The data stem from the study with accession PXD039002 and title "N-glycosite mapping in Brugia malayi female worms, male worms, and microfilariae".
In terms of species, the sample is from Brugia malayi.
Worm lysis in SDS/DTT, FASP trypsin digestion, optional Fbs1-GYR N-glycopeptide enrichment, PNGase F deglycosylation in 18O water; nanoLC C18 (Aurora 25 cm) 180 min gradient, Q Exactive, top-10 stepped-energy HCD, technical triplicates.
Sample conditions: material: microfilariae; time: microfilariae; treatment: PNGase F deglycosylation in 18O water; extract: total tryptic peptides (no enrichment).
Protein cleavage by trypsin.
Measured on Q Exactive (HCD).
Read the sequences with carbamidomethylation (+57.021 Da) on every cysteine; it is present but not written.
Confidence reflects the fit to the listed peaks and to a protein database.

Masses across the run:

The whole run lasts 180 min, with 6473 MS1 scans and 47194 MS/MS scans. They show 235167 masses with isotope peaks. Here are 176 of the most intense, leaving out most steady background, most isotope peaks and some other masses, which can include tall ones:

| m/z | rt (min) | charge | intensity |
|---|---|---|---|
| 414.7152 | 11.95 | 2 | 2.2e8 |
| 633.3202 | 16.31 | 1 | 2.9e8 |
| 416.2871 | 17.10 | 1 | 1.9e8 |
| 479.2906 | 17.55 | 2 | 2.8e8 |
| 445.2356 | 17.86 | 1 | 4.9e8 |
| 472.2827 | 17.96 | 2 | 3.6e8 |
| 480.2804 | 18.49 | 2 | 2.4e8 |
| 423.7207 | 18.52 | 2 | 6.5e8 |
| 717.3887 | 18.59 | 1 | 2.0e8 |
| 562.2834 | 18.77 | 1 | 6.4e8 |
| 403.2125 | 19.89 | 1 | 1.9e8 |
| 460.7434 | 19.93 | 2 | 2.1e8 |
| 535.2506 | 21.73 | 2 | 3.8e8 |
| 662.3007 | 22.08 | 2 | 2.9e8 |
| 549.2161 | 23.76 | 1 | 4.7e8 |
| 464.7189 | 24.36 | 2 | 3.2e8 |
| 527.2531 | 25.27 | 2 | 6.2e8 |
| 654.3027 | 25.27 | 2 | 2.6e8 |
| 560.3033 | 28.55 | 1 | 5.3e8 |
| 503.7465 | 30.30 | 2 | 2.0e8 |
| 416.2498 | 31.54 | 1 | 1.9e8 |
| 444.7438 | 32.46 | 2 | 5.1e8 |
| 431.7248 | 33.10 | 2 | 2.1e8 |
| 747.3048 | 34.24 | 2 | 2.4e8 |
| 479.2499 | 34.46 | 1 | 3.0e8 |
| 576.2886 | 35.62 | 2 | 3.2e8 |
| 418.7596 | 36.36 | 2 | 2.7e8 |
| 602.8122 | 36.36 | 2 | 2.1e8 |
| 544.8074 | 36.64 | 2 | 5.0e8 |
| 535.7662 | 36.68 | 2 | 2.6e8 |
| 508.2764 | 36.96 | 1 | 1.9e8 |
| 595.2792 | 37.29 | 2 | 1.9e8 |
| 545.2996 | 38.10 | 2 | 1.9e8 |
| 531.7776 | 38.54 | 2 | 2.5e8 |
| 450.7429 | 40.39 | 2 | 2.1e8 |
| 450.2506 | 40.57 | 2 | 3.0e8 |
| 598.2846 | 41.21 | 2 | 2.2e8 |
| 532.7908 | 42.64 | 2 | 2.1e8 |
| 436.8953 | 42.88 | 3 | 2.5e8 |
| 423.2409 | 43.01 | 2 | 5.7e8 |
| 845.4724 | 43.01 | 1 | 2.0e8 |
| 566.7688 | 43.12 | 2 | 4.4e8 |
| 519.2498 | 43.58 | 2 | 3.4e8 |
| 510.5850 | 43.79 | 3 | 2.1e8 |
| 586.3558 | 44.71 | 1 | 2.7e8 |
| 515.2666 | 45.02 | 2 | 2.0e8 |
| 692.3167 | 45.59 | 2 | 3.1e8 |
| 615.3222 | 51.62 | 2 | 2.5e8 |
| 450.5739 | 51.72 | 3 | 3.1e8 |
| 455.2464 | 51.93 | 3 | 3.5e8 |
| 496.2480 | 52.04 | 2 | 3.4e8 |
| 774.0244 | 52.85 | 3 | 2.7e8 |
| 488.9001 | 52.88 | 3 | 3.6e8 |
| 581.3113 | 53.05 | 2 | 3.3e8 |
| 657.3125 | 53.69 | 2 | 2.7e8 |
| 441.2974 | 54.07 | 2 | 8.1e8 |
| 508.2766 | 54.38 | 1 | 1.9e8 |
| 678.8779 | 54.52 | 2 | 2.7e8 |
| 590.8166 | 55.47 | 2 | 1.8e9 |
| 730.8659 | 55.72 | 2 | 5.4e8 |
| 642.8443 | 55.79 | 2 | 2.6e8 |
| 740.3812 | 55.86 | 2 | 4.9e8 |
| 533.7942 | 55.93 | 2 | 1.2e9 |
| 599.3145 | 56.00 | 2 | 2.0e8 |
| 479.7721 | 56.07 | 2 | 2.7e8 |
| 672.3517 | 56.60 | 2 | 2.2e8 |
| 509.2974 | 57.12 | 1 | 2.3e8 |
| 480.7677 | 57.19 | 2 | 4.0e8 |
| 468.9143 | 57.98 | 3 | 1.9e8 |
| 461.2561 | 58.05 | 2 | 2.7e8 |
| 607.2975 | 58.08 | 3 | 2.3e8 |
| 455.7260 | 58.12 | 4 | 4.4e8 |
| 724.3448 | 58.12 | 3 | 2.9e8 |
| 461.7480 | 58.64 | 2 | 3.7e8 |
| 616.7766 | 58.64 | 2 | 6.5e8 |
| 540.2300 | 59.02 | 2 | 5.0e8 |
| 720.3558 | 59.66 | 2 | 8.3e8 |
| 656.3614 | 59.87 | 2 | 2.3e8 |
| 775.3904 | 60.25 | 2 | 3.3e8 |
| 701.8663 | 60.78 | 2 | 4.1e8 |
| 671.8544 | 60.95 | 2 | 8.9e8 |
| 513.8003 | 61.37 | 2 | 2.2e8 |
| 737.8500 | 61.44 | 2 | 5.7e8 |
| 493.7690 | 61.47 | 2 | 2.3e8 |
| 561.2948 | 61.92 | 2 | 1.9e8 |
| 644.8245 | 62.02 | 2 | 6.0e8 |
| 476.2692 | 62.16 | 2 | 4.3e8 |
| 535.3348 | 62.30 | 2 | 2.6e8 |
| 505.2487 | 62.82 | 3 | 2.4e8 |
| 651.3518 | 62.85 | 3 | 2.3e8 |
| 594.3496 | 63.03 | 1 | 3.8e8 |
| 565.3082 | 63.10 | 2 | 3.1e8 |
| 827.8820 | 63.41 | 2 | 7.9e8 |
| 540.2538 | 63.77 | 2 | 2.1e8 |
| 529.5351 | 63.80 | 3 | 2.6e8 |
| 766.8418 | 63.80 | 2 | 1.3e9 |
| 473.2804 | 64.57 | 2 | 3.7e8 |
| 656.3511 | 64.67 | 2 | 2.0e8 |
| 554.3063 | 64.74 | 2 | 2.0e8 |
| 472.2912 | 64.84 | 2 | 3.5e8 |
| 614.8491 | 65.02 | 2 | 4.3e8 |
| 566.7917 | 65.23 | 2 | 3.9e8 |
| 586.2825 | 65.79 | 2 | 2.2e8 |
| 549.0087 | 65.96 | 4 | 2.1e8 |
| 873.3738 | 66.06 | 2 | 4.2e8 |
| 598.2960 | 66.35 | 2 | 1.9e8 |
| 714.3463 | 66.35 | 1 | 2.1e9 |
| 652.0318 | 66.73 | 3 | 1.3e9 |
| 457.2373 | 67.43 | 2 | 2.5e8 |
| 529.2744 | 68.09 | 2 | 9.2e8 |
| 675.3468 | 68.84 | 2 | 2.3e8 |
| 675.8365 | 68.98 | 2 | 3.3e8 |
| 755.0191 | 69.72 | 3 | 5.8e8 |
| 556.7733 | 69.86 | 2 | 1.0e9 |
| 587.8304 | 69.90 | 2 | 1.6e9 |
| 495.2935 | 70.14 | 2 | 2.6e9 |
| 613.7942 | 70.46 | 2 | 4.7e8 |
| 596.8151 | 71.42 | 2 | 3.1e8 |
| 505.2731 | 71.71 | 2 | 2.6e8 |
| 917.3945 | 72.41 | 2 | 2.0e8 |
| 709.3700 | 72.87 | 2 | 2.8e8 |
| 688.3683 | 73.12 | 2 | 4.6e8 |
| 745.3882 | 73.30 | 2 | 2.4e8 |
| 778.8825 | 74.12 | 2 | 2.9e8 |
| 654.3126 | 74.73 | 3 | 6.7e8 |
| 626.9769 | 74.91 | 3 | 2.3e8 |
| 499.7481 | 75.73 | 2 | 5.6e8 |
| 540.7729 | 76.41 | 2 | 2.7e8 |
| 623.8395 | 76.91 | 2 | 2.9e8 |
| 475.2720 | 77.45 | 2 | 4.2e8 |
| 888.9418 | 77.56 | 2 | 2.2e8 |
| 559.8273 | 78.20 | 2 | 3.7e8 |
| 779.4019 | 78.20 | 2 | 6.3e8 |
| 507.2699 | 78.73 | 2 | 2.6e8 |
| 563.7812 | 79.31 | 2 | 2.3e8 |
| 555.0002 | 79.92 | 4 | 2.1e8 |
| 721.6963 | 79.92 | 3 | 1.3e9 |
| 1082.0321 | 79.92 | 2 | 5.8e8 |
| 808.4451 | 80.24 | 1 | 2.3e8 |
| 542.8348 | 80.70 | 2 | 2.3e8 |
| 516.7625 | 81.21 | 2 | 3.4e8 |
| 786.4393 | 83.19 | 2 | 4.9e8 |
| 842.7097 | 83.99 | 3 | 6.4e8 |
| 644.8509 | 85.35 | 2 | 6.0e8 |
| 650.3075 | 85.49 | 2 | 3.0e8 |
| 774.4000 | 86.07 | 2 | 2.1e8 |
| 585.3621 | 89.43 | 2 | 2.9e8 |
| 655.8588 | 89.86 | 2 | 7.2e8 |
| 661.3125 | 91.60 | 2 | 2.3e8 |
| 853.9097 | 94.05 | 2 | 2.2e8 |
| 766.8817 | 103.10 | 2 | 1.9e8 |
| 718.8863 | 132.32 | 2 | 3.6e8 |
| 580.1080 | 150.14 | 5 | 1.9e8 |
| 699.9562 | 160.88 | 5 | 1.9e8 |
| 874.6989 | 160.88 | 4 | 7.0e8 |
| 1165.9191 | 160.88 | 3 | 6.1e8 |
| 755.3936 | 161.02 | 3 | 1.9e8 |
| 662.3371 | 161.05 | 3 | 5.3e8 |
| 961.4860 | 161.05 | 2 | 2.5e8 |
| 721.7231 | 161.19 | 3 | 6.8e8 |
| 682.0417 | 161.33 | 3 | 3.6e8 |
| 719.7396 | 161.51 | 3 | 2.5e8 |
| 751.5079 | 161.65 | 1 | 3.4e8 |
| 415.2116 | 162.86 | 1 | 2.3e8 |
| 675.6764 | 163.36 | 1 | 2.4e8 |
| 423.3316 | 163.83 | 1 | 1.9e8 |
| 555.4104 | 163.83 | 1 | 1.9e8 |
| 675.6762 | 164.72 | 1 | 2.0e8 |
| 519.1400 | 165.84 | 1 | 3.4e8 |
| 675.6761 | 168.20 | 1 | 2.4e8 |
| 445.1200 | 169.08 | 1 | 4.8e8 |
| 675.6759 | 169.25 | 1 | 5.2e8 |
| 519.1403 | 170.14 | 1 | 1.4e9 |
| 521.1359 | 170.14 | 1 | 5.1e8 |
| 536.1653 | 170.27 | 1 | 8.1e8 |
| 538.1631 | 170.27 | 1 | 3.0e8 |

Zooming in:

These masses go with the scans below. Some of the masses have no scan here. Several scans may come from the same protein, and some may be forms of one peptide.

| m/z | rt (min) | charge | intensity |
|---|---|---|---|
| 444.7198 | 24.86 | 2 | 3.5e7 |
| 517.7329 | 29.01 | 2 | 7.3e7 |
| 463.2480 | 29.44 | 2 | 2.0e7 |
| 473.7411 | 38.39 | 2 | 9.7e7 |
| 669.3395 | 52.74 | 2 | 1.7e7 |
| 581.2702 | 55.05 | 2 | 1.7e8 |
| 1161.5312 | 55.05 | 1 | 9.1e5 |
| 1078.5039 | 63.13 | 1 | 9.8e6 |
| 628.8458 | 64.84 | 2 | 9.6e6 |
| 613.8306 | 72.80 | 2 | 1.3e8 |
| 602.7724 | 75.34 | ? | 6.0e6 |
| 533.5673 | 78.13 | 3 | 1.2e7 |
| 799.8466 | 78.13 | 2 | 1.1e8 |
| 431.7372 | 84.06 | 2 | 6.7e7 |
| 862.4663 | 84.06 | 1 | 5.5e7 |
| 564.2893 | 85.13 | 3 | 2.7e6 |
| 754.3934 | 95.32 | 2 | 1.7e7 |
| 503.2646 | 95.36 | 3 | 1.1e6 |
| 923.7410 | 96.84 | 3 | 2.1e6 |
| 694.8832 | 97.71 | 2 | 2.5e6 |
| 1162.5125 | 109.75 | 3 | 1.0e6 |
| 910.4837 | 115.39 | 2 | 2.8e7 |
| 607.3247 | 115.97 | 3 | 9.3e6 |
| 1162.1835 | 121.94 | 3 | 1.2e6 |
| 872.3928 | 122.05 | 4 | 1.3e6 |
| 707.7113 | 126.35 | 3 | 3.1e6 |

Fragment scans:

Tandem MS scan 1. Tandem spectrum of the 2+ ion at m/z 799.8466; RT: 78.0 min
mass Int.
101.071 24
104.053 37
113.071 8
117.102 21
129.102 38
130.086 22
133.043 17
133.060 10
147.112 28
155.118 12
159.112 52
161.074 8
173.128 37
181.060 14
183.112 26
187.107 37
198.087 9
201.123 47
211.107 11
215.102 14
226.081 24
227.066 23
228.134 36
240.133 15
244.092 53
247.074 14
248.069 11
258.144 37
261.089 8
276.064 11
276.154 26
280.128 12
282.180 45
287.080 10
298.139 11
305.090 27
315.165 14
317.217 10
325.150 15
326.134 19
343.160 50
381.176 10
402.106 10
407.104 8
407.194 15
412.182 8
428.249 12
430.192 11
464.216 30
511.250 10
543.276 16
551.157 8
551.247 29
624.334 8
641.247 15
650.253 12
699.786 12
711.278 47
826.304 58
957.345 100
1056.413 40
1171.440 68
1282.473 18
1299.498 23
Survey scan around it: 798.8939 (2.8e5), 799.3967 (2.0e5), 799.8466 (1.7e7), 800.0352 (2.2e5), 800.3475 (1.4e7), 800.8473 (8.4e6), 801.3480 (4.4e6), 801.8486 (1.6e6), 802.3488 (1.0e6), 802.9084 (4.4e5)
Peak labels:
  147.11 y1 +K
  276.15 y2 +E
  407.19 y3 +M
  464.22 y4 +G
  551.25 y5 +S
  711.28 y6 +C
  826.30 y7 +D
  957.35 y8 +M
  1056.41 y9 +V
  1171.44 y10 +D
  1299.50 y11 +Q
  650.25 y11++
  699.79 y12++ +V
  201.12 b2 +LS
  428.25 b4 +VQ
  543.28 b5 +D
  129.10 y1-H2O
  130.09 y1-NH3
  258.14 y2-H2O
  1282.47 y11-NH3
  641.25 y11-H2O++
  183.11 b2-H2O
  282.18 b3-H2O
  624.33 b6-H2O
  173.13 a2
  159.11 int. SV-CO
  187.11 int. SV
  215.10 int. DV
  228.13 int. VQ
  244.09 int. QD
  247.07 int. MD
  248.07 int. CS
  261.09 int. ME
  276.06 int. DC
  287.08 int. CSG-H2O
  305.09 int. CSG
  315.17 int. SVQ
  343.16 int. VQD
  407.10 int. MDC
  430.19 int. SVQD
  101.07 Q immonium
  104.05 M immonium
  133.04 C(cam) immonium
Putative IDs:
1. LSVQDVMDCSGMEK (0.99)

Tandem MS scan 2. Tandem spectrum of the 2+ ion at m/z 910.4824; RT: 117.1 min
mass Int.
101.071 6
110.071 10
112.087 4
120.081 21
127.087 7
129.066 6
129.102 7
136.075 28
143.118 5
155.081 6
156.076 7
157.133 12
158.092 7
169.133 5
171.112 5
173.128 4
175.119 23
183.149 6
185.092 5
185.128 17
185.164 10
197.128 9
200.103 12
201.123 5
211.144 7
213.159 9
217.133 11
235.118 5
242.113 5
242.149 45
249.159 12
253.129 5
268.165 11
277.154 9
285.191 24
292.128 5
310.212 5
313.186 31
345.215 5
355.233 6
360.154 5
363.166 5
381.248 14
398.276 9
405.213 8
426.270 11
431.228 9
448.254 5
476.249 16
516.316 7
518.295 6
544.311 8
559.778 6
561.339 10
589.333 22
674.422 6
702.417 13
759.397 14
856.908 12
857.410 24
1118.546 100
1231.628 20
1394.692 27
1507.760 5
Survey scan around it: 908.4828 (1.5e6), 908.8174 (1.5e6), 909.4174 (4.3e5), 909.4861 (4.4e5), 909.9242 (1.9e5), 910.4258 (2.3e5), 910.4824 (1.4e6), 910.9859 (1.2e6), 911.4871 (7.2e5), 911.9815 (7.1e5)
Peak labels:
  175.12 y1 +R
  516.32 y4 +EVL
  759.40 y6 +NE
  1118.55 y9 +PFD
  559.78 y9++
  1231.63 y10 +L
  1394.69 y11 +Y
  185.13 b2 +LA
  242.15 b3 +G
  313.19 b4 +A
  426.27 b5 +I
  589.33 b6 +Y
  702.42 b7 +L
  158.09 y1-NH3
  157.13 a2
  285.19 a4
  398.28 a5
  561.34 a6
  674.42 a7
  101.07 int. AG-CO
  129.07 int. AG
  183.15 int. LP-CO
  185.16 int. VL-CO
  200.10 int. AGA
  211.14 int. LP
  213.16 int. VL
  249.16 int. IY-CO
  277.15 int. IY
  360.15 int. PFD
  405.21 int. GAIY
  112.09 R-NH3 immonium
  120.08 F immonium
  136.08 Y immonium
Putative IDs:
1. LAGAIYLPFDNEEVLR (0.99)

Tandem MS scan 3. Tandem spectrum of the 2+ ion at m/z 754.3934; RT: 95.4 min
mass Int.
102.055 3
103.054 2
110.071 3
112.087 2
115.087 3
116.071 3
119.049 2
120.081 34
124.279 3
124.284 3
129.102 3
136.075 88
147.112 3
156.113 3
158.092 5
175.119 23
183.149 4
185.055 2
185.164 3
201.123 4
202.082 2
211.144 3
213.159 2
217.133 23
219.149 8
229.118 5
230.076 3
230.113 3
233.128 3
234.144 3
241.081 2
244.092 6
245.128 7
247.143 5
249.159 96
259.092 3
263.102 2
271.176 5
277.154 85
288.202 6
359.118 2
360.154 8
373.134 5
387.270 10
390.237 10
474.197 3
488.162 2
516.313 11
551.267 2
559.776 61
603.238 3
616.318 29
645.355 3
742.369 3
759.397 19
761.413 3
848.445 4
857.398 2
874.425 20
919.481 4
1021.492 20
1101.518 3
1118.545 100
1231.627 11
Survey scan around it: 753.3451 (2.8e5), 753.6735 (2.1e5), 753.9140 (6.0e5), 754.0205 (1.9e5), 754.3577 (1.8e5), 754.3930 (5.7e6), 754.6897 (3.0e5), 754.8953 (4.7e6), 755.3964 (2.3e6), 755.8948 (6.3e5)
Compared with scan 2, this peptide measures about 312.18 Da lighter. The peaks in common include scan 2's y1, y4, y6, y9, y9++ and y10. Shifted by that mass: that scan's b6 to 277.15 (b2 here), b7 to 390.24 (b3 here).
Peak labels:
  175.12 y1 +R
  288.20 y2 +L
  387.27 y3 +V
  516.31 y4 +E
  645.36 y5 +E
  759.40 y6 +N
  874.43 y7 +D
  1021.49 y8 +F
  1118.55 y9 +P
  559.78 y9++
  1231.63 y10 +L
  616.32 y10++
  277.15 b2 +IY
  390.24 b3 +L
  158.09 y1-NH3
  271.18 y2-NH3
  742.37 y6-NH3
  857.40 y7-NH3
  1101.52 y9-NH3
  551.27 y9-NH3++
  249.16 a2
  183.15 int. LP-CO
  185.16 int. VL-CO
  201.12 int. EV-CO
  202.08 int. DN-CO
  211.14 int. LP
  213.16 int. VL
  217.13 int. PF-CO
  229.12 int. EV
  230.08 int. DN
  241.08 int. EE-H2O
  244.09 int. NE
  245.13 int. PF
  259.09 int. EE
  263.10 int. FD
  359.12 int. DNE
  360.15 int. PFD
  373.13 int. NEE
  474.20 int. PFDN
  488.16 int. DNEE
  603.24 int. PFDNE
  102.06 E immonium
  112.09 R-NH3 immonium
  120.08 F immonium
  136.08 Y immonium
Putative IDs:
1. IYLPFDNEEVLR (0.99)

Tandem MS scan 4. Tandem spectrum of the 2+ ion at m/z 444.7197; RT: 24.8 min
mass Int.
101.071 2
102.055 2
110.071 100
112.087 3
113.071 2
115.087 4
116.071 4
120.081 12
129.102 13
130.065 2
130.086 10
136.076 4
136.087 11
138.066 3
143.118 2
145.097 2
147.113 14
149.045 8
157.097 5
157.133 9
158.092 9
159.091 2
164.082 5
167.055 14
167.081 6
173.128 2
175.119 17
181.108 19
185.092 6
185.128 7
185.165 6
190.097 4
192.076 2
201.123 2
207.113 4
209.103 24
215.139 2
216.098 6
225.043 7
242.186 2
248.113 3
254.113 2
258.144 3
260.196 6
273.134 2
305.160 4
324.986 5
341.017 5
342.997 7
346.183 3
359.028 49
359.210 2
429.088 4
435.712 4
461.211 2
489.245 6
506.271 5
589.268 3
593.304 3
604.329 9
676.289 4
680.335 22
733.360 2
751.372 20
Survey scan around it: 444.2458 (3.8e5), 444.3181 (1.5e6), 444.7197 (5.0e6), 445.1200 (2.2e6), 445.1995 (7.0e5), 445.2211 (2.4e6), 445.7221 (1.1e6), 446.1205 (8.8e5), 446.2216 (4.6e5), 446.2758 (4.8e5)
Peak labels:
  175.12 y1 +R
  506.27 y4 +PSF
  593.30 y5 +S
  680.34 y6 +S
  751.37 y7 +A
  209.10 b2 +HA
  158.09 y1-NH3
  305.16 y2-NH3
  489.25 y4-NH3
  733.36 y7-H2O
  181.11 a2
  435.71 parent-H2O++
  157.10 int. SP-CO
  167.08 int. SP-H2O
  185.09 int. SP
  110.07 H immonium
  112.09 R-NH3 immonium
  120.08 F immonium
Putative IDs:
1. HASSPSFR (0.99)

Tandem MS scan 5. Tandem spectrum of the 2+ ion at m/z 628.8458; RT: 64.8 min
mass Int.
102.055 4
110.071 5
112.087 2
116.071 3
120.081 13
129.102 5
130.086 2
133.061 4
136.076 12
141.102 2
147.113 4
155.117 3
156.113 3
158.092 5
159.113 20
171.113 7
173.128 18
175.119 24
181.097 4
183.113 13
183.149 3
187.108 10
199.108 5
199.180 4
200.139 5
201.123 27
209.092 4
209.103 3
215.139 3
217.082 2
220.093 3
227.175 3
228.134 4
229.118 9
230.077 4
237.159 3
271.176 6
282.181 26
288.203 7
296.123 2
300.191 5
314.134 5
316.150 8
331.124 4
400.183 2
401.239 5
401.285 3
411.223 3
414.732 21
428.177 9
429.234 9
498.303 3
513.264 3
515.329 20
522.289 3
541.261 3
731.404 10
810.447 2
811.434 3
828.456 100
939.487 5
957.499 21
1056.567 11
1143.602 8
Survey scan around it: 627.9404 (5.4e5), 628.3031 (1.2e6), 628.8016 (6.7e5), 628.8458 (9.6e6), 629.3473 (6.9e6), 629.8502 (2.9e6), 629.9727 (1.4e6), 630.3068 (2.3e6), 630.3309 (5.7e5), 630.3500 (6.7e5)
Peak labels:
  175.12 y1 +R
  288.20 y2 +L
  401.29 y3 +I
  515.33 y4 +N
  731.40 y6 +TD
  828.46 y7 +P
  414.73 y7++
  957.50 y8 +E
  1056.57 y9 +V
  1143.60 y10 +S
  201.12 b2 +IS
  300.19 b3 +V
  429.23 b4 +E
  158.09 y1-NH3
  271.18 y2-NH3
  498.30 y4-NH3
  810.45 y7-H2O
  811.43 y7-NH3
  939.49 y8-H2O
  183.11 b2-H2O
  282.18 b3-H2O
  411.22 b4-H2O
  173.13 a2
  401.24 a4
  159.11 int. SV-CO
  171.11 int. PT-CO
  181.10 int. PT-H2O
  187.11 int. SV
  199.11 int. PT
  199.18 int. IL-CO
  200.14 int. NI-CO
  217.08 int. TD
  227.18 int. IL
  228.13 int. NI
  229.12 int. VE
  230.08 int. DN
  296.12 int. PTD-H2O
  314.13 int. PTD
  316.15 int. SVE
  331.12 int. TDN
  428.18 int. PTDN
  541.26 int. PTDNI
  102.06 E immonium
  112.09 R-NH3 immonium
Putative IDs:
1. ISVEPTDNILR (0.99)

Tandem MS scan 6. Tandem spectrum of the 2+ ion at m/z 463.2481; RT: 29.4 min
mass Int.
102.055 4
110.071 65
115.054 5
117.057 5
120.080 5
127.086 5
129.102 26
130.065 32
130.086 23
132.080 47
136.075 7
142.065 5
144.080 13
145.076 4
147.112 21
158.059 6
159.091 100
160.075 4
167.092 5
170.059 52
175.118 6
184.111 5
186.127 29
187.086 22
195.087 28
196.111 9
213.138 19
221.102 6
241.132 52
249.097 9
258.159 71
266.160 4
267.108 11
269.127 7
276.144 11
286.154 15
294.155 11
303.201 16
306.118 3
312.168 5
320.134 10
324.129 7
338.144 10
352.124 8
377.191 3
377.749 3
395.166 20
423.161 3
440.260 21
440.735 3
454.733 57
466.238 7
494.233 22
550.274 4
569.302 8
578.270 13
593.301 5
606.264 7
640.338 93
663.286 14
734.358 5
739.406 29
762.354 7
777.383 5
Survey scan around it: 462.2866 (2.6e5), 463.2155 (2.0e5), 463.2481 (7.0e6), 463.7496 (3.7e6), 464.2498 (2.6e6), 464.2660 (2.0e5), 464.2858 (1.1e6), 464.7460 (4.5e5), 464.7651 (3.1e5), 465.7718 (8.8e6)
Peak labels:
  147.11 y1 +K
  303.20 y3 +GV
  440.26 y4 +H
  569.30 y5 +E
  640.34 y6 +A
  739.41 y7 +V
  286.15 b2 +WV
  129.10 y1-H2O
  130.09 y1-NH3
  258.16 a2
  454.73 parent-NH3++
  167.09 int. HG-CO
  195.09 int. HG
  249.10 int. EH-H2O
  267.11 int. EH
  294.16 int. HGV
  306.12 int. EHG-H2O
  320.13 int. AEH-H2O
  324.13 int. EHG
  338.14 int. AEH
  395.17 int. AEHG
  102.06 E immonium
  110.07 H immonium
  159.09 W immonium
Putative IDs:
1. WVAEHGVK (0.99)

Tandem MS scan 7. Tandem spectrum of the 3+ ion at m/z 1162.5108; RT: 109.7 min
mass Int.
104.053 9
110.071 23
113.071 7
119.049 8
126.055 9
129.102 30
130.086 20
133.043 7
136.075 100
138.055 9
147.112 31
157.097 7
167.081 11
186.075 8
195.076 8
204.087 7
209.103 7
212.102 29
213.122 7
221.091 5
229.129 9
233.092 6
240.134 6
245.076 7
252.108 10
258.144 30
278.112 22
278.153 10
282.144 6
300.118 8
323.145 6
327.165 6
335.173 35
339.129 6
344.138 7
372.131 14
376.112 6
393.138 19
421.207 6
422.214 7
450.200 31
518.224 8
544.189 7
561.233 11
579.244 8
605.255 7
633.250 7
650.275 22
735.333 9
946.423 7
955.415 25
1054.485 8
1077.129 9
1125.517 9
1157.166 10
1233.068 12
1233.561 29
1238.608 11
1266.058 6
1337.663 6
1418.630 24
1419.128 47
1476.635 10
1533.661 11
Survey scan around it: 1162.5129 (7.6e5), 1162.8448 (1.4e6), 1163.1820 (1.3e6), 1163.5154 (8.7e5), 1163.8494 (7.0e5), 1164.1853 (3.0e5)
Peak labels:
  147.11 y1 +K
  278.15 y2 +M
  335.17 y3 +G
  450.20 y4 +N[Deamidated]
  579.24 y5 +E
  735.33 y7 +GV
  955.42 y9 +GY
  1054.49 y10 +V
  1125.52 y11 +A
  1238.61 y12 +L
  1337.66 y13 +V
  1233.07 y23++
  1418.63 y26++ +PNC
  258.14 b3 +SGI
  421.21 b4 +Y
  650.28 b6 +ND
  1266.06 b23++
  129.10 y1-H2O
  130.09 y1-NH3
  561.23 y5-H2O
  240.13 b3-H2O
  518.22 b5-NH3
  633.25 b6-NH3
  157.10 int. VG
  209.10 int. HA
  212.10 int. PN
  221.09 int. GY
  245.08 int. DE
  252.11 int. NH
  278.11 int. YN
  300.12 int. PSD
  323.15 int. NHA
  372.13 int. PNC
  393.14 int. YND
  422.21 int. VNHA
  544.19 int. PSDED
  104.05 M immonium
  110.07 H immonium
  133.04 C(cam) immonium
  136.08 Y immonium
  1233.56 y23++ isotope
  1419.13 y26++ isotope
Putative IDs:
1. SGIYNDPNCPSDEDYVNHAVLAVGYGVEN[Deamidated]GMK (0.90)

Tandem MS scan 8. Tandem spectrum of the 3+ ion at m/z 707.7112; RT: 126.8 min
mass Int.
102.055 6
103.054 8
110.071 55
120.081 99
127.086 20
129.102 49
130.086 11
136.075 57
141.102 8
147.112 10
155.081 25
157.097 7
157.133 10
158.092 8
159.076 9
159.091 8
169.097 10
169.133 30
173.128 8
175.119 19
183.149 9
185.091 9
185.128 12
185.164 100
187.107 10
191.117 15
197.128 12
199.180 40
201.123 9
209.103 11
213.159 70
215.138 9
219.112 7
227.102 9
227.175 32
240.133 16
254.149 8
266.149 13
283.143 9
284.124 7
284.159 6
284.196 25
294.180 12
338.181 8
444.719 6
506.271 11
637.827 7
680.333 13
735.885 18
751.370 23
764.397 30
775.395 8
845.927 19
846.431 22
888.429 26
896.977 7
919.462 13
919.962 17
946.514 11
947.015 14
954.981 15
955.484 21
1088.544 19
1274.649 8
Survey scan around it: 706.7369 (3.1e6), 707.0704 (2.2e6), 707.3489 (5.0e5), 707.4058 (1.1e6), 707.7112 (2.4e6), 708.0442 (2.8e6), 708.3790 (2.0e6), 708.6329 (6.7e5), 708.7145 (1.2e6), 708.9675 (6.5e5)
Against scan 4, this peptide measures about 1232.69 Da heavier. Recurring here: scan 4's y1, y4, y6 and y7.
Peak labels:
  175.12 y1 +R
  506.27 y4 +PSF
  680.33 y6 +SS
  751.37 y7 +A
  888.43 y8 +H
  444.72 y8++
  1088.54 y10 +SL
  1274.65 y12 +SV
  637.83 y12++
  735.89 y14++ +PV
  764.40 y15++ +G
  845.93 y16++ +Y
  919.46 y17++ +F
  954.98 y18++ +A
  213.16 b2 +VL
  284.20 b3 +A
  158.09 y1-NH3
  185.16 a2
  127.09 int. GP-CO
  155.08 int. GP
  157.10 int. SP-CO
  157.13 int. LA-CO
  159.08 int. AS
  169.10 int. VS-H2O
  169.13 int. PV-CO
  173.13 int. SL-CO
  185.09 int. SP
  185.13 int. LA
  187.11 int. VS
  191.12 int. AF-CO
  197.13 int. PV
  201.12 int. SL
  209.10 int. HA
  219.11 int. AF
  254.15 int. GPV
  266.15 int. PVS-H2O
  284.16 int. PVS
  338.18 int. SLH
  110.07 H immonium
  120.08 F immonium
  136.08 Y immonium
  846.43 y16++ isotope
  919.96 y17++ isotope
  955.48 y18++ isotope
Putative IDs:
1. VLAFYGPVSVSLHASSPSFR (0.99)

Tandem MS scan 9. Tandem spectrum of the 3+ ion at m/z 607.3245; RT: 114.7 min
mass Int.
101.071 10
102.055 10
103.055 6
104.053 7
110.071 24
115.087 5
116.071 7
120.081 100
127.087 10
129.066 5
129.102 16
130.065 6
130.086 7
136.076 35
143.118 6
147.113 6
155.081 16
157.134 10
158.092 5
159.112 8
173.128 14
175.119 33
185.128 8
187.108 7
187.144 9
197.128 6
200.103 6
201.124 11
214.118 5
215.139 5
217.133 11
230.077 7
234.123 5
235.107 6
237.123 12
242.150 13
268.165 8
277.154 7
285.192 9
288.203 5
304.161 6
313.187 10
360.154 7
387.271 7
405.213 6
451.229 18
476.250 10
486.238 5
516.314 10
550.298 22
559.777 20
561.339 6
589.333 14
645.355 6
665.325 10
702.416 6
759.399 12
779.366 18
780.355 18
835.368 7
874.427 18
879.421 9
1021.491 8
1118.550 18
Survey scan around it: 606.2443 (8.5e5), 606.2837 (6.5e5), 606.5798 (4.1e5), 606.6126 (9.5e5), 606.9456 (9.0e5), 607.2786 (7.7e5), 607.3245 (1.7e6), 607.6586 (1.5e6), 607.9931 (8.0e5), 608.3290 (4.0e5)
The same neutral mass as scan 2, at another charge, but 2 min earlier. Shared peaks include scan 2's b4, b6, b7, y1, y4, y6, y9 and y9++.
Peak labels:
  175.12 y1 +R
  288.20 y2 +L
  387.27 y3 +V
  516.31 y4 +E
  645.36 y5 +E
  759.40 y6 +N
  874.43 y7 +D
  1021.49 y8 +F
  1118.55 y9 +P
  559.78 y9++
  185.13 b2 +LA
  242.15 b3 +G
  313.19 b4 +A
  589.33 b6 +IY
  702.42 b7 +L
  158.09 y1-NH3
  157.13 a2
  285.19 a4
  561.34 a6
  101.07 int. AG-CO
  129.07 int. AG
  200.10 int. AGA
  230.08 int. DN
  277.15 int. IY
  360.15 int. PFD
  405.21 int. GAIY
  102.06 E immonium
  120.08 F immonium
  136.08 Y immonium
Putative IDs:
1. LAGAIYLPFDNEEVLR (0.99)

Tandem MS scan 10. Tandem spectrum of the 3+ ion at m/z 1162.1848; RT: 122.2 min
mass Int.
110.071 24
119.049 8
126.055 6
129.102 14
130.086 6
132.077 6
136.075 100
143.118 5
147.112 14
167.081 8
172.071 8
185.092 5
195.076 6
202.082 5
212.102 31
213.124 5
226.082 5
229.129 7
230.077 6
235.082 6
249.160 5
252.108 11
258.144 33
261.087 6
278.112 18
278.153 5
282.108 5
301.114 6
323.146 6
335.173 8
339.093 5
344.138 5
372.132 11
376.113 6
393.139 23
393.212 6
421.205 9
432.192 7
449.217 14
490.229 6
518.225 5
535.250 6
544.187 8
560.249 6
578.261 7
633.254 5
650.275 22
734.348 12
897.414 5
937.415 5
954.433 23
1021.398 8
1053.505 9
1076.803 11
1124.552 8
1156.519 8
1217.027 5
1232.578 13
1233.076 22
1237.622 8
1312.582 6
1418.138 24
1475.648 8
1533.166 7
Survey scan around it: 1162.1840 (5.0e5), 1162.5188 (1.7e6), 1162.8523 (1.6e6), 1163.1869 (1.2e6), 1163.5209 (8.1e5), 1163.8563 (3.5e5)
Compared with scan 7, the neutral mass is about 0.98 Da lighter. The peaks in common include that scan's b3, b4, b6, y1, y2 and y3. Shifted by that mass: that scan's y4 to 449.22, y5 to 578.26, y7 to 734.35, y9 to 954.43, y10 to 1053.51.
Peak labels:
  147.11 y1 +K
  278.15 y2 +M
  335.17 y3 +G
  449.22 y4 +N
  578.26 y5 +E
  734.35 y7 +GV
  897.41 y8 +Y
  954.43 y9 +G
  1053.51 y10 +V
  1237.62 y12 +LA
  1232.58 y23++
  1312.58 y24++ +C
  1418.14 y26++ +PN
  1475.65 y27++ +D
  258.14 b3 +SGI
  421.21 b4 +Y
  535.25 b5 +N
  650.28 b6 +D
  1021.40 b9 +PNC
  129.10 y1-H2O
  130.09 y1-NH3
  432.19 y4-NH3
  560.25 y5-H2O
  937.42 y9-NH3
  518.23 b5-NH3
  633.25 b6-NH3
  393.21 a4
  1156.52 parent-NH3+++
  167.08 int. PS-H2O
  172.07 int. NG
  185.09 int. PS
  202.08 int. ND-CO
  212.10 int. PN
  230.08 int. ND
  252.11 int. NH
  278.11 int. YN
  301.11 int. ENG
  323.15 int. NHA
  372.13 int. PNC
  393.14 int. YND
  544.19 int. PSDED
  110.07 H immonium
  136.08 Y immonium
  1233.08 y23++ isotope
Putative IDs:
1. SGIYNDPNCPSDEDYVNHAVLAVGYGVENGMK (0.99)

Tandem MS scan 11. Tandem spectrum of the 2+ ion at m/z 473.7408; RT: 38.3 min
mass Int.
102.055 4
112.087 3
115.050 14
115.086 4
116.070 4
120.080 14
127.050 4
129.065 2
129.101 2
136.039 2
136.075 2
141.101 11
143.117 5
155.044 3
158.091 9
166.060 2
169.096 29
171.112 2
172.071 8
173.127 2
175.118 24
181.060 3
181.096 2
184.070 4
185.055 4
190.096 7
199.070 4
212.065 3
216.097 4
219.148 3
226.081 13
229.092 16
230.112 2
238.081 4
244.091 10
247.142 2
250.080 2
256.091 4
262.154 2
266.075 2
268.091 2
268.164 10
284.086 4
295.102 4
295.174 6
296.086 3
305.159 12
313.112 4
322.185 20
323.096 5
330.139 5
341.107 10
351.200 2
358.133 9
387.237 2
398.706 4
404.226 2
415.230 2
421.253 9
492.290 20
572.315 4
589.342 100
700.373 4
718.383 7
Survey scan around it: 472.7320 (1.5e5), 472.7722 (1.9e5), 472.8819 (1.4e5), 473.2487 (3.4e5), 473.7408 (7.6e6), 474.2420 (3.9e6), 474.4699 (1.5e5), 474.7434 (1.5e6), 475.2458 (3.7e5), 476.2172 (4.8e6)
Peak labels:
  175.12 y1 +R
  322.19 y2 +F
  421.25 y3 +V
  492.29 y4 +A
  589.34 y5 +P
  295.17 y5++
  718.38 y6 +E
  115.05 b2 +GG
  229.09 b3 +N
  358.13 b4 +E
  158.09 y1-NH3
  305.16 y2-NH3
  404.23 y3-NH3
  572.32 y5-NH3
  700.37 y6-H2O
  212.07 b3-NH3
  341.11 b4-NH3
  330.14 a4
  141.10 int. PA-CO
  143.12 int. AV-CO
  169.10 int. PA
  171.11 int. AV
  172.07 int. GN
  216.10 int. NE-CO
  219.15 int. VF-CO
  226.08 int. NE-H2O
  244.09 int. NE
  247.14 int. VF
  268.16 int. PAV
  415.23 int. PAVF
  102.06 E immonium
  112.09 R-NH3 immonium
  120.08 F immonium
Putative IDs:
1. GGNEPAVFR (0.99)

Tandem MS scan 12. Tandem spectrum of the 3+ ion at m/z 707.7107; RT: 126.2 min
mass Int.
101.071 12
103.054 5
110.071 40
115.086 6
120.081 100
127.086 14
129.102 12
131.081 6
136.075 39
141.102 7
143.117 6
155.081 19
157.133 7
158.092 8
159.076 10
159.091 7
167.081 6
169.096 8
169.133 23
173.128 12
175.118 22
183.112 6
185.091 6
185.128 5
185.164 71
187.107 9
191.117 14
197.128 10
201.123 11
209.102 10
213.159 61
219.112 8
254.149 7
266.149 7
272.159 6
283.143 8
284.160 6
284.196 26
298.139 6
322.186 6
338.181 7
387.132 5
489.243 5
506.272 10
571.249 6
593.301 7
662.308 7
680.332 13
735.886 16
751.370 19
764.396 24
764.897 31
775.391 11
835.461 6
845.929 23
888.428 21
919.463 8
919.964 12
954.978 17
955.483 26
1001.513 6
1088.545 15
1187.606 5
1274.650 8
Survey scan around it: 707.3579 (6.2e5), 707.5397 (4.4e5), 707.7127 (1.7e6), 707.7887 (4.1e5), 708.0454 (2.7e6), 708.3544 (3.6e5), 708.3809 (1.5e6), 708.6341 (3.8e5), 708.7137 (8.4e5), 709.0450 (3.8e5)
Same precursor as scan 8. The peaks in common include scan 8's y8, y10, y12, y14++, y15++, y16++, y17++ and y18++.
Peak labels:
  175.12 y1 +R
  322.19 y2 +F
  506.27 y4 +PS
  593.30 y5 +S
  680.33 y6 +S
  751.37 y7 +A
  888.43 y8 +H
  1001.51 y9 +L
  1088.55 y10 +S
  1187.61 y11 +V
  1274.65 y12 +S
  735.89 y14++ +PV
  764.40 y15++ +G
  845.93 y16++ +Y
  919.46 y17++ +F
  954.98 y18++ +A
  213.16 b2 +VL
  284.20 b3 +A
  158.09 y1-NH3
  489.24 y4-NH3
  185.16 a2
  127.09 int. GP-CO
  131.08 int. AS-CO
  155.08 int. GP
  157.13 int. LA-CO
  159.08 int. AS
  167.08 int. SP-H2O
  169.10 int. VS-H2O
  169.13 int. PV-CO
  173.13 int. SL-CO
  183.11 int. SL-H2O
  185.09 int. SP
  185.13 int. LA
  187.11 int. VS
  191.12 int. AF-CO
  197.13 int. PV
  201.12 int. SL
  209.10 int. HA
  219.11 int. AF
  254.15 int. GPV
  266.15 int. PVS-H2O
  284.16 int. PVS
  338.18 int. SLH
  110.07 H immonium
  120.08 F immonium
  136.08 Y immonium
  764.90 y15++ isotope
  919.96 y17++ isotope
  955.48 y18++ isotope
Putative IDs:
1. VLAFYGPVSVSLHASSPSFR (0.99)

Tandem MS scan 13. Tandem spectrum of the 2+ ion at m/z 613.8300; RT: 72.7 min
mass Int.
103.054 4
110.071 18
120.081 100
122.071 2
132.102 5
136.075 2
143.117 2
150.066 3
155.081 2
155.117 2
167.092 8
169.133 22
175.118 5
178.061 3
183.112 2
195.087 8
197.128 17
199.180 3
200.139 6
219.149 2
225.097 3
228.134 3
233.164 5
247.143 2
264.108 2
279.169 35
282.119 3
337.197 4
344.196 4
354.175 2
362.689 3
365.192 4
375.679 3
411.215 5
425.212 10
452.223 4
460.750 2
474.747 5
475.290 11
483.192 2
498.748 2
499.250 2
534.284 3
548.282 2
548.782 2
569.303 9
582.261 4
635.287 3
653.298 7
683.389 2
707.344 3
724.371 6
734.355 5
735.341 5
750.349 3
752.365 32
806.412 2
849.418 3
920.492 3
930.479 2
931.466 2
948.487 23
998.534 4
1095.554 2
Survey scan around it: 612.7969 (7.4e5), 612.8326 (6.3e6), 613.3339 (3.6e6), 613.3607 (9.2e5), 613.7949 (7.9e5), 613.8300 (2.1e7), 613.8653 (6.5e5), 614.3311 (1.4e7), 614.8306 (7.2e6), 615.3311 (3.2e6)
Peak labels:
  132.10 y1 +I
  279.17 y2 +F
  475.29 y4 +PV
  228.13 b3 +GIG
  365.19 b4 +H
  452.22 b5 +S
  653.30 b7 +SN
  752.37 b8 +V
  849.42 b9 +P
  425.21 b9++
  948.49 b10 +V
  474.75 b10++
  1095.55 b11 +F
  548.28 b11++
  635.29 b7-H2O
  734.36 b8-H2O
  735.34 b8-NH3
  930.48 b10-H2O
  931.47 b10-NH3
  143.12 a2
  200.14 a3
  337.20 a4
  724.37 a8
  920.49 a10
  167.09 int. GH-CO
  169.13 int. VP-CO
  195.09 int. GH
  197.13 int. VP
  219.15 int. VF-CO
  225.10 int. HS
  247.14 int. VF
  264.11 int. GHS-H2O
  282.12 int. GHS
  344.20 int. PVF
  110.07 H immonium
  120.08 F immonium
  548.78 b11++ isotope
Putative IDs:
1. GIGHSSNVPVFI (0.99)

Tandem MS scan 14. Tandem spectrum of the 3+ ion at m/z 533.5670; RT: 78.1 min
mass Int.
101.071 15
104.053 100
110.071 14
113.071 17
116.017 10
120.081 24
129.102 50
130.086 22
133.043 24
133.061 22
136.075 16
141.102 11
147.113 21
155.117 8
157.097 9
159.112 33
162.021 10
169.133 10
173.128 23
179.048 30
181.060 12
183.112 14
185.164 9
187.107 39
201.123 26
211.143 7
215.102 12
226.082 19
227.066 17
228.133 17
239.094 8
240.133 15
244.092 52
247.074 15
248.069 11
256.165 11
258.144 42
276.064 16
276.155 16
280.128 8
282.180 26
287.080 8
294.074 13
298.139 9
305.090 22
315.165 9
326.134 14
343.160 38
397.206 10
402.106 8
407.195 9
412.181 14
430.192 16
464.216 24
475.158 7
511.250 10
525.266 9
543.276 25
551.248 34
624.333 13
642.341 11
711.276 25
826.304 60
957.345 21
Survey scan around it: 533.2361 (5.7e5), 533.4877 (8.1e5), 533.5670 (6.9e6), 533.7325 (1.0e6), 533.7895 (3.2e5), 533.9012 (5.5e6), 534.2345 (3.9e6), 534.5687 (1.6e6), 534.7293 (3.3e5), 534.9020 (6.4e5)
Same neutral mass as scan 1, at another charge and at about the same time. The peaks in common include scan 1's y1, y2, y3, y4, y5, y6, y7 and y8.
Peak labels:
  147.11 y1 +K
  276.16 y2 +E
  407.20 y3 +M
  464.22 y4 +G
  551.25 y5 +S
  711.28 y6 +C
  826.30 y7 +D
  957.35 y8 +M
  201.12 b2 +LS
  543.28 b5 +VQD
  642.34 b6 +V
  129.10 y1-H2O
  130.09 y1-NH3
  258.14 y2-H2O
  183.11 b2-H2O
  282.18 b3-H2O
  525.27 b5-H2O
  624.33 b6-H2O
  173.13 a2
  159.11 int. SV-CO
  187.11 int. SV
  215.10 int. DV
  228.13 int. VQ
  244.09 int. QD
  247.07 int. MD
  248.07 int. CS
  276.06 int. DC
  287.08 int. CSG-H2O
  305.09 int. CSG
  315.17 int. SVQ
  343.16 int. VQD
  430.19 int. SVQD
  101.07 Q immonium
  104.05 M immonium
  133.04 C(cam) immonium
Putative IDs:
1. LSVQDVMDCSGMEK (0.99)

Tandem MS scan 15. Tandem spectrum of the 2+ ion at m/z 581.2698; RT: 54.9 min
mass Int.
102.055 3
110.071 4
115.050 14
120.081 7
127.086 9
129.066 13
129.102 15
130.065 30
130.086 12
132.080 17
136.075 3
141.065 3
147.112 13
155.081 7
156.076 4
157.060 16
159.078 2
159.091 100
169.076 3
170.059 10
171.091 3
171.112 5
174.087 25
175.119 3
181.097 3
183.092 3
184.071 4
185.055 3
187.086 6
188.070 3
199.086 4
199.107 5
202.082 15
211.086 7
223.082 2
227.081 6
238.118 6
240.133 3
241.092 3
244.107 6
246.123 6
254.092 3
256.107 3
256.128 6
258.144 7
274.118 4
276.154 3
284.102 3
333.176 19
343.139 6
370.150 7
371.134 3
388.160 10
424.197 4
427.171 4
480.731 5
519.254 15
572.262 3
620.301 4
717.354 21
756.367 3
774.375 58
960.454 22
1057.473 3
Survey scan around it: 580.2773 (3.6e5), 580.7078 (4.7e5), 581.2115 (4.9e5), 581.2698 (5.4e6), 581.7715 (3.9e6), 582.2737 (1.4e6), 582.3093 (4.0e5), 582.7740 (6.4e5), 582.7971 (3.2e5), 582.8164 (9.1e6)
Peak labels:
  147.11 y1 +K
  276.15 y2 +E
  333.18 y3 +G
  519.25 y4 +W
  620.30 y5 +T
  717.35 y6 +P
  774.38 y7 +G
  960.45 y8 +W
  480.73 y8++
  202.08 b2 +NS
  388.16 b3 +W
  129.10 y1-H2O
  130.09 y1-NH3
  258.14 y2-H2O
  756.37 y7-H2O
  184.07 b2-H2O
  185.06 b2-NH3
  370.15 b3-H2O
  371.13 b3-NH3
  427.17 b4-H2O
  174.09 a2
  572.26 parent-H2O++
  127.09 int. GP-CO
  155.08 int. GP
  171.11 int. PT-CO
  181.10 int. PT-H2O
  199.11 int. PT
  238.12 int. GPT-H2O
  244.11 int. WG
  246.12 int. SW-CO
  256.11 int. SW-H2O
  256.13 int. GPT
  274.12 int. SW
  102.06 E immonium
  159.09 W immonium
Putative IDs:
1. NSWGPTWGEK (0.99)

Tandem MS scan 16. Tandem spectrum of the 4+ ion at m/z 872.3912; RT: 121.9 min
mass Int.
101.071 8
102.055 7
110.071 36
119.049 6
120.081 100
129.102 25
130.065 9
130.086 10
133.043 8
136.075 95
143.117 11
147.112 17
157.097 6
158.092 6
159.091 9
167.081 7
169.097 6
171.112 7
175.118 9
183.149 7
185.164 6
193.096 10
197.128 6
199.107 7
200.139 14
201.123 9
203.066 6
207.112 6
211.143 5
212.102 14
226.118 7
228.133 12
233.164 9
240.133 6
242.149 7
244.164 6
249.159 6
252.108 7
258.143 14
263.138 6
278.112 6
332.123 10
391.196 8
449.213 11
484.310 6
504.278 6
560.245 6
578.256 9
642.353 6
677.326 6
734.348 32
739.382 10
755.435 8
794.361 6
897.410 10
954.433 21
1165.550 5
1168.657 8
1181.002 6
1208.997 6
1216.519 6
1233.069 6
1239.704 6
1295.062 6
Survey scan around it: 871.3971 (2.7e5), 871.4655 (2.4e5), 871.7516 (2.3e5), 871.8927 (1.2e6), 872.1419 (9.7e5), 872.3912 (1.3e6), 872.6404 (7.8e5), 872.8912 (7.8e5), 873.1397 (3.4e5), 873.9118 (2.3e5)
Peak labels:
  147.11 y1 +K
  449.21 y4 +NGM
  578.26 y5 +E
  677.33 y6 +V
  734.35 y7 +G
  897.41 y8 +Y
  954.43 y9 +G
  258.14 b3 +SGI
  1181.00 b21++
  1216.52 b22++ +A
  129.10 y1-H2O
  130.09 y1-NH3
  560.25 y5-H2O
  240.13 b3-H2O
  228.13 int. AVG
  278.11 int. GYG
  391.20 int. IYN
  102.06 E immonium
  110.07 H immonium
  133.04 C(cam) immonium
  136.08 Y immonium
Putative IDs:
1. SGIYNDPNCPSDEDYVNHAVLAVGYGVENGMK at M+2 (0.85)

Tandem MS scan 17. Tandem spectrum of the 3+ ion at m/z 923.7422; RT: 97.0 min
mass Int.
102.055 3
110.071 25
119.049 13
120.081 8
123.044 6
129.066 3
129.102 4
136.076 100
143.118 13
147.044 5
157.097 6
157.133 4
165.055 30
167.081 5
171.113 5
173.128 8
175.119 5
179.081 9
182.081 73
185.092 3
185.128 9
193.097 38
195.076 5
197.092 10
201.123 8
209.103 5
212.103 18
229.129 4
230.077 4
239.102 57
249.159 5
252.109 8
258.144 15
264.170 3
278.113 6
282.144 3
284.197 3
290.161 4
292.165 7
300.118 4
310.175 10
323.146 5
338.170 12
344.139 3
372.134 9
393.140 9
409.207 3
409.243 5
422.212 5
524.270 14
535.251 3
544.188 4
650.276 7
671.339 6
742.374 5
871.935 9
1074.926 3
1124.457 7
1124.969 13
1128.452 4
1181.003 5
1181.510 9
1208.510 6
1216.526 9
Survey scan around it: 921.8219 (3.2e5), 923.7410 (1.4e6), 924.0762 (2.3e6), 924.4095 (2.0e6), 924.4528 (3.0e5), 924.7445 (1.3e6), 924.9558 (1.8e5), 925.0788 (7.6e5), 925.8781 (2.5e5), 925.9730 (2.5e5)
Against scan 10, the neutral mass is about 715.33 Da lighter. Recurring here: scan 10's b3, b5 and b6. Moved by the same mass: that scan's y8 to 182.08 (y1 here), y9 to 239.10 (y2 here), y10 to 338.17 (y3 here).
Peak labels:
  182.08 y1 +Y
  239.10 y2 +G
  338.17 y3 +V
  409.21 y4 +A
  258.14 b3 +SGI
  535.25 b5 +YN
  650.28 b6 +D
  1074.93 b19++
  1124.46 b20++ +V
  1181.00 b21++ +L
  1216.53 b22++ +A
  129.10 int. VG-CO
  143.12 int. GI-CO
  157.10 int. VG
  157.13 int. LA-CO
  167.08 int. PS-H2O
  171.11 int. GI
  185.09 int. PS
  185.13 int. LA
  209.10 int. HA
  212.10 int. PN
  230.08 int. ND
  252.11 int. NH
  278.11 int. YN
  284.20 int. AVL
  300.12 int. PSD
  323.15 int. NHA
  372.13 int. PNC
  393.14 int. YND
  422.21 int. VNHA
  544.19 int. PSDED
  102.06 E immonium
  110.07 H immonium
  136.08 Y immonium
  1181.51 b21++ isotope
Putative IDs:
1. SGIYNDPNCPSDEDYVNHAVLAVGY (0.90)

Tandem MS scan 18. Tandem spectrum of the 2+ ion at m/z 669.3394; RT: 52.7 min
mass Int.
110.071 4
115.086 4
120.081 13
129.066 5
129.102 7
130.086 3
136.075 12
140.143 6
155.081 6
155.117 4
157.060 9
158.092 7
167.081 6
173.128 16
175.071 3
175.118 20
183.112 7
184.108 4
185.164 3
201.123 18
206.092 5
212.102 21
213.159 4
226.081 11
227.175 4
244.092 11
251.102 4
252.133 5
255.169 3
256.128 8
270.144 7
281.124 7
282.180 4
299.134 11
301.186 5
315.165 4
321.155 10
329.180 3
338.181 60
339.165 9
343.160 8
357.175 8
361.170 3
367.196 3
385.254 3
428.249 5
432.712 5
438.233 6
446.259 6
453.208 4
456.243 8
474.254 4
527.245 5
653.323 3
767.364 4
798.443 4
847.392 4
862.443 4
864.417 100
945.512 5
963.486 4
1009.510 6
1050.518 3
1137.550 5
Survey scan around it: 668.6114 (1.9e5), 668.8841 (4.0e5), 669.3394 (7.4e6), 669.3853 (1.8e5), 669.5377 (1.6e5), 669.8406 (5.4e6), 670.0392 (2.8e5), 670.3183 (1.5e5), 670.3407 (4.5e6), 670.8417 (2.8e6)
Peak labels:
  175.12 y1 +R
  338.18 y2 +Y
  453.21 y3 +D
  653.32 y5 +SI
  767.36 y6 +N
  864.42 y7 +P
  432.71 y7++
  963.49 y8 +V
  1050.52 y9 +S
  1137.55 y10 +S
  201.12 b2 +LS
  474.25 b5 +SSV
  158.09 y1-NH3
  321.16 y2-NH3
  847.39 y7-NH3
  183.11 b2-H2O
  270.14 b3-H2O
  357.18 b4-H2O
  456.24 b5-H2O
  173.13 a2
  446.26 a5
  157.06 int. SS-H2O
  175.07 int. SS
  184.11 int. PN-CO
  212.10 int. PN
  281.12 int. PNS-H2O
  299.13 int. PNS
  315.17 int. NSI
  361.17 int. SSSV
  527.25 int. PNSID
  136.08 Y immonium
Putative IDs:
1. LSSSVPNSIDYR (0.99)

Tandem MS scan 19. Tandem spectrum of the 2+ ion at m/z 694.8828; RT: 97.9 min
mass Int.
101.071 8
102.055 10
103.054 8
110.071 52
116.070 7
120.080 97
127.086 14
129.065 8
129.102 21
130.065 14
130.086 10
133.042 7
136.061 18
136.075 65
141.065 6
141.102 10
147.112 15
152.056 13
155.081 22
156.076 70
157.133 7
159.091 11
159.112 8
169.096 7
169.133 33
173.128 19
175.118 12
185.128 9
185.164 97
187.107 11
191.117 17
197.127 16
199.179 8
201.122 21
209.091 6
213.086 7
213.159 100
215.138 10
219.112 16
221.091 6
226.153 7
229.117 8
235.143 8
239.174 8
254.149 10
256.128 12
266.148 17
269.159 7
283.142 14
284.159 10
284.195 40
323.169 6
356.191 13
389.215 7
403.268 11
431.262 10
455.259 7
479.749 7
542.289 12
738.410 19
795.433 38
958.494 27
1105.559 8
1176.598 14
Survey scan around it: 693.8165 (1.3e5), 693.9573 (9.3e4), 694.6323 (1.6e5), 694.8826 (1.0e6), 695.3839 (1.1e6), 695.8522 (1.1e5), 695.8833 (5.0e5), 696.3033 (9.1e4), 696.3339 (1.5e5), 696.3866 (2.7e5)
Compared with scan 12, the neutral mass is about 732.36 Da lighter. The peaks in common include that scan's b2 and b3. Moved by the same mass, divided by the ion's charge: scan 12's y9 to 269.16 (y2 here), y10 to 356.19 (y3 here), y12 to 542.29 (y5 here), y16++ to 479.75 (y9++ here).
Peak labels:
  156.08 y1 +H
  269.16 y2 +L
  356.19 y3 +S
  455.26 y4 +V
  542.29 y5 +S
  738.41 y7 +PV
  795.43 y8 +G
  958.49 y9 +Y
  479.75 y9++
  1105.56 y10 +F
  1176.60 y11 +A
  213.16 b2 +VL
  284.20 b3 +A
  431.26 b4 +F
  389.22 y8-H2O++
  185.16 a2
  403.27 a4
  127.09 int. GP-CO
  155.08 int. GP
  157.13 int. LA-CO
  159.11 int. VS-CO
  169.10 int. VS-H2O
  169.13 int. PV-CO
  173.13 int. SL-CO
  185.13 int. LA
  187.11 int. VS
  191.12 int. AF-CO
  197.13 int. PV
  201.12 int. SL
  219.11 int. AF
  221.09 int. YG
  254.15 int. GPV
  266.15 int. PVS-H2O
  284.16 int. PVS
  110.07 H immonium
  120.08 F immonium
  136.08 Y immonium
Putative IDs:
1. VLAFYGPVSVSLH (0.99)

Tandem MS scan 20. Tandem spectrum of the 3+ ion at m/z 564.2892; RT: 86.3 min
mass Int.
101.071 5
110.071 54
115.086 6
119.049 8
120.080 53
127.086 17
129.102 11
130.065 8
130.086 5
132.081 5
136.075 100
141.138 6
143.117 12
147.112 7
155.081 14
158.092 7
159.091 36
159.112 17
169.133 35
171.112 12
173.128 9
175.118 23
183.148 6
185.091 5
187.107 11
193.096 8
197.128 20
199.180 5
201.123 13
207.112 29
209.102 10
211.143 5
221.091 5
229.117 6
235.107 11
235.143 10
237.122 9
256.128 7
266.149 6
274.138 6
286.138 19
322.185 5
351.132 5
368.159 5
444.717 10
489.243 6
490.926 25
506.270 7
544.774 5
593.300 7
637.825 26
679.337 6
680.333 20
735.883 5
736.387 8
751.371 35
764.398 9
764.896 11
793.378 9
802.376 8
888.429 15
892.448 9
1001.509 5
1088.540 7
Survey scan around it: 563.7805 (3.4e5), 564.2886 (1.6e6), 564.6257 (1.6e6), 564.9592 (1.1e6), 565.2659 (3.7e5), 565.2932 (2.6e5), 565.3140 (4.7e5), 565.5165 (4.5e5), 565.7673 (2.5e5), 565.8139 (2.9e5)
Compared with scan 12, the neutral mass is about 430.26 Da lighter. Recurring here: scan 12's y5, y6, y7, y8, y9, y10, y14++ and y15++.
Peak labels:
  175.12 y1 +R
  322.19 y2 +F
  506.27 y4 +PS
  593.30 y5 +S
  680.33 y6 +S
  751.37 y7 +A
  888.43 y8 +H
  444.72 y8++
  1001.51 y9 +L
  1088.54 y10 +S
  544.77 y10++
  637.83 y12++ +SV
  735.88 y14++ +PV
  490.93 y14+++
  764.40 y15++ +G
  221.09 b2 +YG
  158.09 y1-NH3
  489.24 y4-NH3
  193.10 a2
  127.09 int. GP-CO
  155.08 int. GP
  159.11 int. VS-CO
  169.13 int. PV-CO
  173.13 int. SL-CO
  185.09 int. SP
  187.11 int. VS
  197.13 int. PV
  201.12 int. SL
  207.11 int. SF-CO
  209.10 int. HA
  235.11 int. SF
  256.13 int. SVS-H2O
  274.14 int. SVS
  110.07 H immonium
  120.08 F immonium
  136.08 Y immonium
  736.39 y14++ isotope
  764.90 y15++ isotope
Putative IDs:
1. YGPVSVSLHASSPSFR (0.99)

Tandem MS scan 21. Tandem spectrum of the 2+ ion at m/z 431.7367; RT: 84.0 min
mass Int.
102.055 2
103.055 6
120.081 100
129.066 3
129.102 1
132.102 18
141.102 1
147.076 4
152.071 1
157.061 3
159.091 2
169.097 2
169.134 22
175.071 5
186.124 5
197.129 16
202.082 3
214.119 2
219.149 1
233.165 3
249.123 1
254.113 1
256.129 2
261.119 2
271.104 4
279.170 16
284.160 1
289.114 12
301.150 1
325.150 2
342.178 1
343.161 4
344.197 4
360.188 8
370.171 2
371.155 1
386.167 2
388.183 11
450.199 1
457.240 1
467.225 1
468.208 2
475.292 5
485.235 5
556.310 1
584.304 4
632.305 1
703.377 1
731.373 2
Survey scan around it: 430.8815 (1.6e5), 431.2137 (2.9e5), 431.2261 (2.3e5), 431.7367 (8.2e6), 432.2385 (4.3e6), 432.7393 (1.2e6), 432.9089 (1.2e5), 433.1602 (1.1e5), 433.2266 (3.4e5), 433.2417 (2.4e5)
Compared with scan 13, this peptide measures about 364.19 Da lighter. The peaks in common include scan 13's y1, y2 and y4. Shifted by that mass: scan 13's b7 to 289.11 (b3 here), b8 to 388.18 (b4 here), b9 to 485.24 (b5 here), b10 to 584.30 (b6 here), b11 to 731.37 (b7 here).
Peak labels:
  132.10 y1 +I
  279.17 y2 +F
  475.29 y4 +PV
  175.07 b2 +SS
  289.11 b3 +N
  388.18 b4 +V
  485.24 b5 +P
  584.30 b6 +V
  731.37 b7 +F
  157.06 b2-H2O
  271.10 b3-H2O
  370.17 b4-H2O
  371.16 b4-NH3
  467.23 b5-H2O
  468.21 b5-NH3
  147.08 a2
  261.12 a3
  360.19 a4
  457.24 a5
  556.31 a6
  703.38 a7
  169.13 int. VP-CO
  186.12 int. NV-CO
  197.13 int. VP
  202.08 int. SN
  214.12 int. NV
  301.15 int. SNV
  344.20 int. PVF
  120.08 F immonium
Putative IDs:
1. SSNVPVFI (0.99)

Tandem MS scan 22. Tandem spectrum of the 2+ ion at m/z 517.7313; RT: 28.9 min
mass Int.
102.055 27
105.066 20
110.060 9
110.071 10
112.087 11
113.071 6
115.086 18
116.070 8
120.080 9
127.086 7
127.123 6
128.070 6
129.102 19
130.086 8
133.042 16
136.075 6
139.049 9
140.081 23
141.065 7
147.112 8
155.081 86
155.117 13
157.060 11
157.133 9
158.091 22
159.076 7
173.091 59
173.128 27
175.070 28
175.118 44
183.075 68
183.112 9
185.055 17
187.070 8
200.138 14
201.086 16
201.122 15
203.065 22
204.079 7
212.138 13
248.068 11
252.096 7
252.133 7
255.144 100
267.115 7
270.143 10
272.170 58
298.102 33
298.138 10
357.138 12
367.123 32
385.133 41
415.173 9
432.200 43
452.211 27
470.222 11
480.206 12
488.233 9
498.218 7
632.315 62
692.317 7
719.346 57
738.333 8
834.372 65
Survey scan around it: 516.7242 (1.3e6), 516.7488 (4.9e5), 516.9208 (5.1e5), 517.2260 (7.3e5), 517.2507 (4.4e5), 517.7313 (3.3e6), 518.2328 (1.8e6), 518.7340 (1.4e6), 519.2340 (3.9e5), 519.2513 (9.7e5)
Peak labels:
  175.12 y1 +R
  272.17 y2 +P
  432.20 y3 +C
  632.32 y5 +IS
  719.35 y6 +S
  834.37 y7 +D
  201.09 b2 +EA
  158.09 y1-NH3
  255.14 y2-NH3
  415.17 y3-NH3
  183.08 b2-H2O
  298.10 b3-H2O
  385.13 b4-H2O
  498.22 b5-H2O
  102.06 a1
  173.09 a2
  159.08 int. AD-CO
  173.13 int. SI-CO
  175.07 int. DS-CO
  183.11 int. SI-H2O
  185.06 int. DS-H2O
  187.07 int. AD
  201.12 int. SI
  203.07 int. DS
  248.07 int. SC
  112.09 R-NH3 immonium
  133.04 C(cam) immonium
Putative IDs:
1. EADSISCPR (0.99)

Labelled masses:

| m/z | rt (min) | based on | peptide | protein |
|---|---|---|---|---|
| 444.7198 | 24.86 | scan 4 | HASSPSFR | Bm-CPL-2 |
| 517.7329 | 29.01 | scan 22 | EADSISCPR | Bm-CPL-2 |
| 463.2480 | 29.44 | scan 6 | WVAEHGVK | Bm-CPL-2 |
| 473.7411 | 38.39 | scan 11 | GGNEPAVFR | Bm-CPL-2 |
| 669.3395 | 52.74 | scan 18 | LSSSVPNSIDYR | Bm-CPL-2 |
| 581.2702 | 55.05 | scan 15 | NSWGPTWGEK | Bm-CPL-2 |
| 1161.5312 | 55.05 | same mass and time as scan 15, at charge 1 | NSWGPTWGEK | Bm-CPL-2 |
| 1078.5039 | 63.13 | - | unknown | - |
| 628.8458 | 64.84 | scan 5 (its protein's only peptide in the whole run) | ISVEPTDNILR | LIM zinc-binding domain-containing protein (A0A8L7TGA5) (rests on one peptide) |
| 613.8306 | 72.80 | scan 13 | GIGHSSNVPVFI | Bm-CPL-2 |
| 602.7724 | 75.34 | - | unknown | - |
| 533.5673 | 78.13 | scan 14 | LSVQDVMDCSGMEK | Bm-CPL-2 |
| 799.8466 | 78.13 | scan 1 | LSVQDVMDCSGMEK | Bm-CPL-2 |
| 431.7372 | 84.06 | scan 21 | SSNVPVFI | Bm-CPL-2 |
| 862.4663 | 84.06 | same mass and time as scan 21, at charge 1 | SSNVPVFI | Bm-CPL-2 |
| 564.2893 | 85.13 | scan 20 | YGPVSVSLHASSPSFR | Bm-CPL-2 |
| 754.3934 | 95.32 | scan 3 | IYLPFDNEEVLR | Bm-CPL-2 |
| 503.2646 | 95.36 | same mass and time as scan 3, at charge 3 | IYLPFDNEEVLR | Bm-CPL-2 |
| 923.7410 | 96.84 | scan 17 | SGIYNDPNCPSDEDYVNHAVLAVGY | Bm-CPL-2 |
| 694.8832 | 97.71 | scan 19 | VLAFYGPVSVSLH | Bm-CPL-2 |
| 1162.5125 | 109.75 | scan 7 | SGIYNDPNCPSDEDYVNHAVLAVGYGVEN[Deamidated]GMK | Bm-CPL-2 |
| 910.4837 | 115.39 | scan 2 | LAGAIYLPFDNEEVLR | Bm-CPL-2 |
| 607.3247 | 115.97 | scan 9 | LAGAIYLPFDNEEVLR | Bm-CPL-2 |
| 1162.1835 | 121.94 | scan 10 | SGIYNDPNCPSDEDYVNHAVLAVGYGVENGMK | Bm-CPL-2 |
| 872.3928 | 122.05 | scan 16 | SGIYNDPNCPSDEDYVNHAVLAVGYGVENGMK at M+2 | Bm-CPL-2 |
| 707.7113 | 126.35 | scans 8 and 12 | VLAFYGPVSVSLHASSPSFR | Bm-CPL-2 |

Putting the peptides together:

- Scans 1, 2, 3, 4, 6, 7, 8, 9, 10, 11, 12, 13, 14, 15, 16, 17, 18, 19, 20, 21 and 22: 16 peptides of Cathepsin L-like cysteine proteinase (Bm-CPL-2, Q8IU32). These scans cover residues 130-141, 182-195, 200-216, 225-233, 243-258, 260-279, 283-314, 320-329 and 342-353 of its 353 residues.